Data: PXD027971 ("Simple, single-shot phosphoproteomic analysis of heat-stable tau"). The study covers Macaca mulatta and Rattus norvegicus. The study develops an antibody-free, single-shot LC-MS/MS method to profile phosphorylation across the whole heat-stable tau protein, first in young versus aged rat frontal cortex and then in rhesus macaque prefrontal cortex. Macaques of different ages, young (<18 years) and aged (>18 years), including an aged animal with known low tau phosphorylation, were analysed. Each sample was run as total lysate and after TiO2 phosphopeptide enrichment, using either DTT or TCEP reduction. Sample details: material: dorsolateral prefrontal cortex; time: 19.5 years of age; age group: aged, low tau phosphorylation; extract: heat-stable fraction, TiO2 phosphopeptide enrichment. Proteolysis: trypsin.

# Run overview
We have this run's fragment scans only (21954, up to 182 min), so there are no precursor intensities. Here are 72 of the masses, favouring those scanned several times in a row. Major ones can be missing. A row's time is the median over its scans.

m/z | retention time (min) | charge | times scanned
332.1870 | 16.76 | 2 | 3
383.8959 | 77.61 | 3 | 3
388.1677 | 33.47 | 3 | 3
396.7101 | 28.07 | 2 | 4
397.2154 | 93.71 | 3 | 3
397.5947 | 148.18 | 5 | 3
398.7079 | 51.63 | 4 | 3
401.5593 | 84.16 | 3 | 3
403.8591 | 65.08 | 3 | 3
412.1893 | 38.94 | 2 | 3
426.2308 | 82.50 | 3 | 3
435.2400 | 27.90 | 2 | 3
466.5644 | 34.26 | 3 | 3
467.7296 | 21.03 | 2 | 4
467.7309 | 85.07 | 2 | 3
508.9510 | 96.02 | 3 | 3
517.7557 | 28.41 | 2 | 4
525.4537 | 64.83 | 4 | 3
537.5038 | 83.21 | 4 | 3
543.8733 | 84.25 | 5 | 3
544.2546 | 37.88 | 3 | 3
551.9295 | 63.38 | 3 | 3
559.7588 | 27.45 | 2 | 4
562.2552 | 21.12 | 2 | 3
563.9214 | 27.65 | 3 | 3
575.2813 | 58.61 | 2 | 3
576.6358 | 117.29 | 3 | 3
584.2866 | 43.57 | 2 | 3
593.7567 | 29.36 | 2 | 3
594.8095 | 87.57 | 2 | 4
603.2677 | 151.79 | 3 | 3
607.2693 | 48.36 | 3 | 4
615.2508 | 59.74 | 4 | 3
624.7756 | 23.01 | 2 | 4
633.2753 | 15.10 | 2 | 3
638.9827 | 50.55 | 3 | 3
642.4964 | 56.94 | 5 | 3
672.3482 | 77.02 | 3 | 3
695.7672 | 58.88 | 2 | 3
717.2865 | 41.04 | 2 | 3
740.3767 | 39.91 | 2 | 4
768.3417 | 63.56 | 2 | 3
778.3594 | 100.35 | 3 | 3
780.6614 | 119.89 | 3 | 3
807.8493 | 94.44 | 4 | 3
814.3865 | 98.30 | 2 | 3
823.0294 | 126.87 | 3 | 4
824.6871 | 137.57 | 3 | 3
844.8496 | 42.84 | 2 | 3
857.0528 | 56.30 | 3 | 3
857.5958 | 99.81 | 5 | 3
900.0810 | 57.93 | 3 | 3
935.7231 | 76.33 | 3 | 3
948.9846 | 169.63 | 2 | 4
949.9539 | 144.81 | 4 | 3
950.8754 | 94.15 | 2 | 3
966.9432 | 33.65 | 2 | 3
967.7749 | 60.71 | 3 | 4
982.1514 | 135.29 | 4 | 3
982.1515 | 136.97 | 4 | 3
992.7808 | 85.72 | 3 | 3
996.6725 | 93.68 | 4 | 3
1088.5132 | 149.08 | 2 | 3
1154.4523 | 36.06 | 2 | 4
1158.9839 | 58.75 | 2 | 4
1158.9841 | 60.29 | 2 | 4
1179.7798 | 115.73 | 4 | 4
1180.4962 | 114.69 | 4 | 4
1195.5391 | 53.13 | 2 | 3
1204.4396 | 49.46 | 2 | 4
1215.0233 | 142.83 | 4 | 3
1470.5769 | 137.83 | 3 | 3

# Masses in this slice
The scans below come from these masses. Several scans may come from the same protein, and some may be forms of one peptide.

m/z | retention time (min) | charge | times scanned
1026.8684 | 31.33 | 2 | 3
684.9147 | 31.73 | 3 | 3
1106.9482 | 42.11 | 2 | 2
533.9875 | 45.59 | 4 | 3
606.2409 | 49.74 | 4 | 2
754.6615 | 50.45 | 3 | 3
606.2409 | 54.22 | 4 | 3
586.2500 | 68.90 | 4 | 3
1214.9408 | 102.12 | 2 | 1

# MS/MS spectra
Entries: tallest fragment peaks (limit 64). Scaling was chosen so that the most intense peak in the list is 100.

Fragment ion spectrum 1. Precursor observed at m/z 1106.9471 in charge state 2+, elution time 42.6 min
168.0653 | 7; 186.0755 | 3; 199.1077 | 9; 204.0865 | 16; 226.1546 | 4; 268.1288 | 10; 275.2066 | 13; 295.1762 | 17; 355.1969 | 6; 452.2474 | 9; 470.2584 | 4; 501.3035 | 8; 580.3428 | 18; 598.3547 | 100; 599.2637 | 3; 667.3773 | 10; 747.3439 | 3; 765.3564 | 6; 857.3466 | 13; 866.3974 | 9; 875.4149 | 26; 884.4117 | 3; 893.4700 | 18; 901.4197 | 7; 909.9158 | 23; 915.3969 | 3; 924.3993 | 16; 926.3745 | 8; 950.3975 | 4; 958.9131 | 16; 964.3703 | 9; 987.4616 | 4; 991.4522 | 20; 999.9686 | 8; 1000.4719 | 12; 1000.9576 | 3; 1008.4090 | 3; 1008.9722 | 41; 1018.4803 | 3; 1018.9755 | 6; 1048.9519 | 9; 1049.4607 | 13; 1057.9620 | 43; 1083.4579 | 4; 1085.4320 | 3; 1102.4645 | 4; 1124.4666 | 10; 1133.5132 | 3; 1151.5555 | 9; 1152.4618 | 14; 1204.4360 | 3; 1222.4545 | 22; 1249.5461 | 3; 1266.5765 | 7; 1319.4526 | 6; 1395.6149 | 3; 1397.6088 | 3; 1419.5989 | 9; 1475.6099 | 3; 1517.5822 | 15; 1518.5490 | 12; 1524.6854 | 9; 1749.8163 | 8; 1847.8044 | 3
Assignment: TPS[+79.9663]PKEEDEEPES[+79.9663]PPEKK
Match confidence: 0.99
Next best: none found
Ion assignments: 598.35 is y5, 1057.96 is precursor-H3PO4^2+, 875.41 is y15-H3PO4^2+, 1222.45 is b10, 991.45 is y8, 893.47 is y8-H3PO4, 580.34 is y5-H2O, 958.91 is y16-H3PO4^2+, 924.40 is y15^2+, 1517.58 is b13-H3PO4, 275.21 is y2, 1124.47 is b10-H3PO4, 667.38 is y6-H3PO4, 268.13 is b3-H3PO4, 866.40 is b8-H3PO4, 964.37 is b8, 199.11 is b2, 1151.56 is y10-H3PO4, 1524.69 is y13-H3PO4, 501.30 is y4, 1749.82 is y15-H3PO4, 1266.58 is y11-H3PO4, 355.20 is int(PKE), 765.36 is y6, 226.15 is int(PK), 1395.61 is y12-H3PO4, 1204.44 is b10-H2O, 747.34 is y6-H2O, 1249.55 is y10, 1847.80 is y15, 1475.61 is y12-H2O, 915.40 is y15-H2O^2+

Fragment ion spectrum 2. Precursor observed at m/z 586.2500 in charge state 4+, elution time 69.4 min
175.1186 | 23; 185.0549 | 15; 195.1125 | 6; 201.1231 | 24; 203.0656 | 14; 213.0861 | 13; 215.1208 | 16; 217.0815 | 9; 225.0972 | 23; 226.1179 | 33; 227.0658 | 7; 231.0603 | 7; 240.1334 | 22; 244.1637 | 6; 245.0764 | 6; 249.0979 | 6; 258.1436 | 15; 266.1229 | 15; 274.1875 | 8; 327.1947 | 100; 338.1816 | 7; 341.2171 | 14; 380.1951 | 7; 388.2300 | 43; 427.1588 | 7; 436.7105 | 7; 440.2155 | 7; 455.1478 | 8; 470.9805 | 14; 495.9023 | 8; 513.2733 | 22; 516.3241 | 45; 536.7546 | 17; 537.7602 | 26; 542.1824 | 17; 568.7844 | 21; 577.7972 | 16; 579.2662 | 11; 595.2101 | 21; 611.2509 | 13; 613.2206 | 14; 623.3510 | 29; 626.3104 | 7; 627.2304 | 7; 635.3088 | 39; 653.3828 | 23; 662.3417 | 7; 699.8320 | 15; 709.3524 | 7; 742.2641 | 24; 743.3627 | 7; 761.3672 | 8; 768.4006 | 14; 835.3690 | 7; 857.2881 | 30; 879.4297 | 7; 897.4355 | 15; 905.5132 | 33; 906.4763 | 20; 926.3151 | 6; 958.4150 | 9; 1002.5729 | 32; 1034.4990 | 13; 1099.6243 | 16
Assignment: DDSHSAEDSEDEKEDHKNVR
Match confidence: 0.99
Next best: none found
Ion assignments: 327.19 is y5^2+, 516.32 is y4, 388.23 is y3, 635.31 is y10^2+, 857.29 is b8, 742.26 is b7, 653.38 is y5, 175.12 is y1, 225.10 is int(SH), 240.13 is int(EK-H2O), 513.27 is y8^2+, 595.21 is b6-H2O, 542.18 is b5, 577.80 is y9^2+, 258.14 is int(EK), 699.83 is y11^2+, 613.22 is b6, 768.40 is y6, 203.07 is a2, 217.08 is int(SE), 495.90 is y12^3+, 455.15 is b4, 274.19 is y2, 879.43 is y7-H2O, 231.06 is b2, 227.07 is int(ED-H2O), 427.16 is a4, 626.31 is y10-H2O^2+, 245.08 is int(ED), 926.32 is b9-H2O

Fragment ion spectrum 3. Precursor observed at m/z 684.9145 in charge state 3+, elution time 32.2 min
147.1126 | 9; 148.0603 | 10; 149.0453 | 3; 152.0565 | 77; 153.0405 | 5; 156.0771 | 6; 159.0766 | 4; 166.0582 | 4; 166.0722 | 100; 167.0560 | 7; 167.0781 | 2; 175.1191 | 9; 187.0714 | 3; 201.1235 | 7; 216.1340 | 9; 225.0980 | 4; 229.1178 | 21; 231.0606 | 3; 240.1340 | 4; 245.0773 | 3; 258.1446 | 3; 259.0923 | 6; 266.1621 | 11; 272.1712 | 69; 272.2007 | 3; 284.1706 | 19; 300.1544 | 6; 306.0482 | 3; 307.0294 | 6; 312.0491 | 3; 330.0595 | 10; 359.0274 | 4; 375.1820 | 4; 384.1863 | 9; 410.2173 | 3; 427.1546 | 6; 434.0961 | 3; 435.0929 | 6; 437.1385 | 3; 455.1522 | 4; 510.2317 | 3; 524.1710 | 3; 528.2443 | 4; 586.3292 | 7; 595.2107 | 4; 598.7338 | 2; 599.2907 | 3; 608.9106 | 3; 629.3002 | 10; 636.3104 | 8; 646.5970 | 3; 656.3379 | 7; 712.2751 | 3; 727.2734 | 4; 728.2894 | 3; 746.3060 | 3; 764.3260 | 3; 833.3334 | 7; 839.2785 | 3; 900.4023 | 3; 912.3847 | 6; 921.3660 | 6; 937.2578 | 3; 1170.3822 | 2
Assignment: DDSHS[+79.9663]AEDSEDEKEDHK
Match confidence: 0.75
Next best: DDS[+79.9663]HSAEDSEDEKEDHK (prob. 0.10)
The site of the modification is ambiguous.
Ion assignments (top candidate): 284.17 is y2, 266.16 is y2-H2O, 147.11 is y1, 384.19 is y6-H2O^2+, 656.34 is y5, 427.15 is a4, 528.24 is y4, 455.15 is b4, 595.21 is b6-H3PO4, 437.14 is b4-H2O, 510.23 is y4-H2O, 900.40 is y7, 839.28 is b8-H3PO4, 524.17 is b5-H3PO4, 231.06 is b2, 937.26 is b8, 1170.38 is b11-H3PO4

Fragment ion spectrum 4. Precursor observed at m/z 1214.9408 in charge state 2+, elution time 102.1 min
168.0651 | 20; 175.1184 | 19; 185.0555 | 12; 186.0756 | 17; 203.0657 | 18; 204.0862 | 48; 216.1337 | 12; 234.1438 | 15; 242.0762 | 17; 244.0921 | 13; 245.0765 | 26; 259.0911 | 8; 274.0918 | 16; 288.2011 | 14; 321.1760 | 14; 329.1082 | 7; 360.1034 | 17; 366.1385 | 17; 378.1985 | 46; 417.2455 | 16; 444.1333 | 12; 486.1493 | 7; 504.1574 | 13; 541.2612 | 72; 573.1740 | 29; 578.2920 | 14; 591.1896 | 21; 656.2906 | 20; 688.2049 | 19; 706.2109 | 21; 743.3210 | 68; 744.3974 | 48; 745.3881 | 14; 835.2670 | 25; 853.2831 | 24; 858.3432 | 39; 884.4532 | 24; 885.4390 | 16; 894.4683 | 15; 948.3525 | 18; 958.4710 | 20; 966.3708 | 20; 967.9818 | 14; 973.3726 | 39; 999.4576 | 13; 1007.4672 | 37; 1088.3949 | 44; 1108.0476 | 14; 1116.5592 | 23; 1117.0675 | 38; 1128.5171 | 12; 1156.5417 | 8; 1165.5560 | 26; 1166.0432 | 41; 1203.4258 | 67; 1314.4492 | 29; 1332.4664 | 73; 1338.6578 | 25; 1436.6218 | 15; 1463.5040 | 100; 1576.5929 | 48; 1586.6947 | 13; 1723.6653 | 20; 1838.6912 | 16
Assignment: DSGSDEDFLMEDDDDSDYGSSK
Match confidence: 0.99
Next best: none found
Ion assignments: 1463.50 is y13, 1332.47 is y12, 541.26 is y5, 743.32 is y7, 1203.43 is y11, 1576.59 is y14, 378.20 is y4, 1088.39 is y10, 973.37 is y9, 858.34 is y8, 1314.45 is y12-H2O, 573.17 is b6-H2O, 245.08 is int(DE), 835.27 is b8-H2O, 853.28 is b8, 706.21 is b7, 591.19 is b6, 1723.67 is y15, 656.29 is y6, 966.37 is b9, 688.20 is b7-H2O, 203.07 is b2, 948.35 is b9-H2O, 360.10 is int(DED), 242.08 is b3-H2O, 1838.69 is y16, 234.14 is y2, 321.18 is y3, 444.13 is b5-H2O, 185.06 is b2-H2O, 216.13 is y2-H2O, 329.11 is b4-H2O

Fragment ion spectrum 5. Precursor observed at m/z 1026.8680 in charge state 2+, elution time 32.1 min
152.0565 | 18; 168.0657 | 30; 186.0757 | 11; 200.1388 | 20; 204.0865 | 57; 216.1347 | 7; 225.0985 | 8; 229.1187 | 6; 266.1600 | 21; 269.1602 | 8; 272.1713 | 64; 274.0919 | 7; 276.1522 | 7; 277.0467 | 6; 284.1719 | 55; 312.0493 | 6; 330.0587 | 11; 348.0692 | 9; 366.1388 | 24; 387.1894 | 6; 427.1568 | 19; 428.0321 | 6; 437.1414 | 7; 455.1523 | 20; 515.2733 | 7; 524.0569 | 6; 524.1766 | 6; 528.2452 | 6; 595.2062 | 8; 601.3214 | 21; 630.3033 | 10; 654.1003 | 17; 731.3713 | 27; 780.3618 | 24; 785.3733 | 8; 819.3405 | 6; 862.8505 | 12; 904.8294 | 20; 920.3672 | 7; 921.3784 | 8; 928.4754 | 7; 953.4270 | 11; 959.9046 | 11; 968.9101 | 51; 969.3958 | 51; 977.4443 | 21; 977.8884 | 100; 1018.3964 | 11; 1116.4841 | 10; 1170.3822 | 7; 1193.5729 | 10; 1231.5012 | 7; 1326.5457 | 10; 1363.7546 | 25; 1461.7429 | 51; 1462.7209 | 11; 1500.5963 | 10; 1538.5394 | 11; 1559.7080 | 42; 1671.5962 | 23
Assignment: DDSHS[+79.9663]AEDSEDEKEDHK
Match confidence: 0.99
Next best: none found
Ion assignments: 977.89 is precursor-H3PO4^2+, 284.17 is y2, 1671.60 is b15-H3PO4, 266.16 is y2-H2O, 904.83 is b16-H3PO4^2+, 455.15 is b4, 427.16 is a4, 862.85 is y15-H3PO4^2+, 1500.60 is y13-H3PO4, 1116.48 is y9, 595.21 is b6-H3PO4, 785.37 is y6, 1231.50 is y10, 1170.38 is b11-H3PO4, 920.37 is y16-H3PO4^2+, 437.14 is b4-H2O, 819.34 is y14-H3PO4^2+, 528.25 is y4, 524.18 is b5-H3PO4, 387.19 is int(EKE)

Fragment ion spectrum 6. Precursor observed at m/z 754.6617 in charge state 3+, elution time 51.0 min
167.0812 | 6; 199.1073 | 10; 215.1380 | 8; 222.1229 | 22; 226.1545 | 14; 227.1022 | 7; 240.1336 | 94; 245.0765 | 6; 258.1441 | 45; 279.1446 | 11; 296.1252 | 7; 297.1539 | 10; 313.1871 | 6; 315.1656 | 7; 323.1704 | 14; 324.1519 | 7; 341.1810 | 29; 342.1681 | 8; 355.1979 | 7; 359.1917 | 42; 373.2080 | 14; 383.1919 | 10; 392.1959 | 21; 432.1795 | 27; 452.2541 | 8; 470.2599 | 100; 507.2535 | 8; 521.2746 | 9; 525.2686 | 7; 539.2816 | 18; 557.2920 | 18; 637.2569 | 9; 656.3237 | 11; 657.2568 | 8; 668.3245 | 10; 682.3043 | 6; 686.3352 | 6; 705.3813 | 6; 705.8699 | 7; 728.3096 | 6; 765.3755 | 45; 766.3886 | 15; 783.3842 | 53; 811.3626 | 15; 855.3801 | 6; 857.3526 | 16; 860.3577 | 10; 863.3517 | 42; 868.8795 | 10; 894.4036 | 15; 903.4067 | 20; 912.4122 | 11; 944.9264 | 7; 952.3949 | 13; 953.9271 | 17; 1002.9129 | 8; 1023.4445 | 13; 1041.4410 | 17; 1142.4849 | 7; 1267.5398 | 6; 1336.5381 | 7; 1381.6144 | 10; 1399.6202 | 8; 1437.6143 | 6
Assignment: EKTPSPKEEDEEPES[+79.9663]PPEK
Match confidence: 0.99
Next best: none found
Ion assignments: 470.26 is y4, 240.13 is b2-H2O, 258.14 is b2, 765.38 is y7-H3PO4, 863.35 is y7, 359.19 is b3, 341.18 is b3-H2O, 432.18 is y7^2+, 903.41 is y16-H3PO4^2+, 539.28 is y5-H3PO4, 953.93 is y17-H3PO4^2+, 811.36 is y14-H3PO4^2+, 373.21 is y3, 226.15 is int(PK), 952.39 is y16^2+, 199.11 is int(TP), 860.36 is y14^2+, 1381.61 is b12-H2O, 383.19 is y7-H3PO4^2+, 668.32 is y6-H3PO4, 637.26 is y5, 342.17 is b3-NH3, 1002.91 is y17^2+, 452.25 is y4-H2O, 1399.62 is b12, 227.10 is int(EP), 355.20 is y3-H2O, 525.27 is b5-H2O, 944.93 is b17-H3PO4^2+, 324.15 is int(PPE), 728.31 is int(PKEEDE), 1267.54 is y11-H3PO4, 313.19 is int(SPK), 245.08 is int(ED)

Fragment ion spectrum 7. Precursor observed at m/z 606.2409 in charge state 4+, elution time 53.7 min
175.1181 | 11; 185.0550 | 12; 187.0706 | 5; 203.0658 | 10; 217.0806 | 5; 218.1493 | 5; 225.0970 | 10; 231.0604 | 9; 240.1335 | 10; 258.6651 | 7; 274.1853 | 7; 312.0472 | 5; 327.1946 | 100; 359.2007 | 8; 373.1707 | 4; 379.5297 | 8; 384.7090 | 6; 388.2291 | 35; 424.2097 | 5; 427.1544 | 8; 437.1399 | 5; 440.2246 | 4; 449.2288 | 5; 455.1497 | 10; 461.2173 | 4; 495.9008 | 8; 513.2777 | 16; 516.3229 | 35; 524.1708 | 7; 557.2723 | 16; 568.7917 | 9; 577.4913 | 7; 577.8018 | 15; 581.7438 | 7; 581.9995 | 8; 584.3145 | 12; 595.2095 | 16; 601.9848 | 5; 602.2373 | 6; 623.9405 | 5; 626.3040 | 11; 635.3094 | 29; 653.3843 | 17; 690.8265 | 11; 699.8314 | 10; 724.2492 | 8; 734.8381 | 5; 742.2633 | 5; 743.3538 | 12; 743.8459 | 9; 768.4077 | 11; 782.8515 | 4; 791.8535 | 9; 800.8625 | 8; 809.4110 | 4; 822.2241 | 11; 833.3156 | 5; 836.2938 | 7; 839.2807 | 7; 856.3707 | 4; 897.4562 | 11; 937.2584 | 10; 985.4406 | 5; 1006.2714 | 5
Compared with scan 2, the neutral mass is about 79.96 Da heavier. Shared peaks include that scan's y5, y5^2+, y6, y8^2+, y9^2+, y10^2+, y11^2+ and y12^3+. Shifted by that mass: that scan's b7 to 822.22, b8 to 937.26.
Assignment: DDSHS[+79.9663]AEDSEDEKEDHKNVR
Match confidence: 0.70
Next best: DDS[+79.9663]HSAEDSEDEKEDHKNVR (prob. 0.25)
The site of the modification is ambiguous.
Ion assignments (top candidate): 327.19 is y5^2+, 516.32 is y4, 388.23 is y3, 635.31 is y10^2+, 653.38 is y5, 595.21 is b6-H3PO4, 513.28 is y8^2+, 577.80 is y9^2+, 743.35 is y12^2+, 822.22 is b7, 768.41 is y6, 897.46 is y7, 175.12 is y1, 690.83 is y11-H2O^2+, 626.30 is y10-H2O^2+, 225.10 is int(SH), 699.83 is y11^2+, 937.26 is b8, 203.07 is a2, 455.15 is b4, 231.06 is b2, 568.79 is y9-H2O^2+, 791.85 is y13-H2O^2+, 724.25 is b7-H3PO4, 582.00 is precursor-H3PO4^4+ isotope, 800.86 is y13^2+, 427.15 is a4, 495.90 is y12^3+, 836.29 is b15-H3PO4^2+, 581.74 is precursor-H3PO4^4+, 274.19 is y2, 524.17 is b5-H3PO4, 258.67 is y4^2+, 839.28 is b8-H3PO4, 384.71 is y6^2+, 602.24 is precursor-NH3^4+ isotope, 217.08 is int(SE), 449.23 is y7^2+, 437.14 is b4-H2O, 734.84 is y12-NH3^2+, 601.98 is precursor-NH3^4+, 1006.27 is b9-H2O, 373.17 is int(DEK), 856.37 is y14-H2O^2+, 440.22 is y7-H2O^2+

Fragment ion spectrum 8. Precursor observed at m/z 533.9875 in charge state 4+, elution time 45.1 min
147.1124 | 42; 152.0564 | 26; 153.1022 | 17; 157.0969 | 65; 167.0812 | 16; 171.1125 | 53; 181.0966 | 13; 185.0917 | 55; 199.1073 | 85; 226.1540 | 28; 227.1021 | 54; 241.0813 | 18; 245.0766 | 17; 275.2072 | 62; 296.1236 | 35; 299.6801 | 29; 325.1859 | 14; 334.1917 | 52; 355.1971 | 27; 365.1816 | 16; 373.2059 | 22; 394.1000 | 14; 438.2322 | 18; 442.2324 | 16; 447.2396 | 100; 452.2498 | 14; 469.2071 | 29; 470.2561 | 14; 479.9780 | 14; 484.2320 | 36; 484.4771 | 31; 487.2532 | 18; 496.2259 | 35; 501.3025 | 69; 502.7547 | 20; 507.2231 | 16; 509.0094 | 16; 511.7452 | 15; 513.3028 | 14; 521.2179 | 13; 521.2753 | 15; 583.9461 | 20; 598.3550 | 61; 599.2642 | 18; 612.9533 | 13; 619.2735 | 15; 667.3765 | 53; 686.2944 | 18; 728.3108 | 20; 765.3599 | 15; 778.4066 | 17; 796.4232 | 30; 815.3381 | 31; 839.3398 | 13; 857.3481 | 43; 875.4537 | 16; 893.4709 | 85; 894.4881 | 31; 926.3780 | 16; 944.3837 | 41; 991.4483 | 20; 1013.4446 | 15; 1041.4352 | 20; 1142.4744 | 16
Against scan 1, the neutral mass is about 79.96 Da lighter. Recurring here: scan 1's b2, y2, y4, y5, y6 and y8. Moved by the same mass: scan 1's b10 to 1142.47.
Assignment: TPSPKEEDEEPES[+79.9663]PPEKK
Match confidence: 0.99
Next best: none found
Ion assignments: 447.24 is y8-H3PO4^2+, 893.47 is y8-H3PO4, 199.11 is b2, 501.30 is y4, 157.10 is int(PS-CO), 275.21 is y2, 598.36 is y5, 185.09 is int(PS), 227.10 is int(EP), 171.11 is a2, 667.38 is y6-H3PO4, 334.19 is y6-H3PO4^2+, 147.11 is y1, 496.23 is y8^2+, 796.42 is y7-H3PO4, 299.68 is y5^2+, 226.15 is int(PK), 355.20 is int(PKE), 991.45 is y8, 728.31 is int(PKEEDE), 599.26 is int(PKEED), 245.08 is int(ED), 442.23 is int(SPKE), 365.18 is b4-H2O, 167.08 is int(PS-H2O), 507.22 is b9^2+, 1142.47 is b10, 1013.44 is b9, 765.36 is y6, 394.10 is int(PES[+79.9663]), 452.25 is int(PPEK), 181.10 is b2-H2O

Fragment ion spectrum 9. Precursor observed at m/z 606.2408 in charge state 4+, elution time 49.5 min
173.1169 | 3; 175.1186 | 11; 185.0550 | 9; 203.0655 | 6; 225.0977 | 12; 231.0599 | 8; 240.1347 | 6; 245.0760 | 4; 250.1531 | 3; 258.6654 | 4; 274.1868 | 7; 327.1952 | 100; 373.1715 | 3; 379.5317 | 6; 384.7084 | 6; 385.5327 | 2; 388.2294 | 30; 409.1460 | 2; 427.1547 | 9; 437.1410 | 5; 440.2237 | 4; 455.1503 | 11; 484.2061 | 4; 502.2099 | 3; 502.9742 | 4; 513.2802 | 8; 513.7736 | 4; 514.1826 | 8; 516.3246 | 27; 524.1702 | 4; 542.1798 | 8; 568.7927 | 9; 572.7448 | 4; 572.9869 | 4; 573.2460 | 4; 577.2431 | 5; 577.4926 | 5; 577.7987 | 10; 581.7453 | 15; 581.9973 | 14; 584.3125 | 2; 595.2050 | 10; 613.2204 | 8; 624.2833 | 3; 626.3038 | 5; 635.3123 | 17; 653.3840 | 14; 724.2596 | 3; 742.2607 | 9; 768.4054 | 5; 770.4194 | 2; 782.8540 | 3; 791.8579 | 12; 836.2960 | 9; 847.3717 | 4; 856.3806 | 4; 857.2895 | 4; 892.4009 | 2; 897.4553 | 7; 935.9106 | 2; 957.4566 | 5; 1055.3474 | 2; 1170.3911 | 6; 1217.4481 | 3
Compared with scan 2, the neutral mass is about 79.96 Da heavier. Recurring here: that scan's y3, y4, y5, y5^2+, y6, y8^2+, y9^2+ and y10^2+.
Assignment: DDSHSAEDS[+79.9663]EDEKEDHKNVR
Match confidence: 0.99
Next best: none found
Ion assignments: 327.20 is y5^2+, 388.23 is y3, 516.32 is y4, 635.31 is y10^2+, 581.75 is precursor-H3PO4^4+, 653.38 is y5, 582.00 is precursor-H3PO4^4+ isotope, 225.10 is int(SH), 791.86 is y13-H3PO4^2+, 455.15 is b4, 175.12 is y1, 595.21 is b6-H2O, 577.80 is y9^2+, 427.15 is a4, 836.30 is b15-H3PO4^2+, 742.26 is b7, 568.79 is y9-H2O^2+, 613.22 is b6, 513.28 is y8^2+, 231.06 is b2, 542.18 is b5, 897.46 is y7, 274.19 is y2, 203.07 is a2, 384.71 is y6^2+, 768.41 is y6, 626.30 is y10-H2O^2+, 437.14 is b4-H2O, 440.22 is y7-H2O^2+, 857.29 is b8, 856.38 is y14-H3PO4^2+, 245.08 is int(ED), 258.67 is y4^2+, 524.17 is b5-H2O, 373.17 is int(DEK), 250.15 is y4-NH3^2+, 502.21 is int(EDEK), 1055.35 is b10-H3PO4, 385.53 is y9^3+

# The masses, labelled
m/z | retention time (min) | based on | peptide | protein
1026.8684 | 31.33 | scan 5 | DDSHS[+79.9663]AEDSEDEKEDHK | NUCKS1
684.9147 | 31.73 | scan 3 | DDSHS[+79.9663]AEDSEDEKEDHK (site uncertain) | NUCKS1
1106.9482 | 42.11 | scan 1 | TPS[+79.9663]PKEEDEEPES[+79.9663]PPEKK | NUCKS1
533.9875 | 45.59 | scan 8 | TPSPKEEDEEPES[+79.9663]PPEKK | NUCKS1
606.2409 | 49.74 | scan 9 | DDSHSAEDS[+79.9663]EDEKEDHKNVR | NUCKS1
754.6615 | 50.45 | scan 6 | EKTPSPKEEDEEPES[+79.9663]PPEK | NUCKS1
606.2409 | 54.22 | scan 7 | DDSHS[+79.9663]AEDSEDEKEDHKNVR (site uncertain) | NUCKS1
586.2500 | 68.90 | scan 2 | DDSHSAEDSEDEKEDHKNVR | NUCKS1
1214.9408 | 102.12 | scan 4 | DSGSDEDFLMEDDDDSDYGSSK | NUCKS1

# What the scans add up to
- Scans 1, 2, 3, 4, 5, 6, 7, 8 and 9: 5 peptides of Nuclear casein kinase and cyclin dependent kinase substrate 1 (NUCKS1, A0A5F7ZFR6). These scans cover residues 76-95, 134-155 and 205-224 of its 248 residues.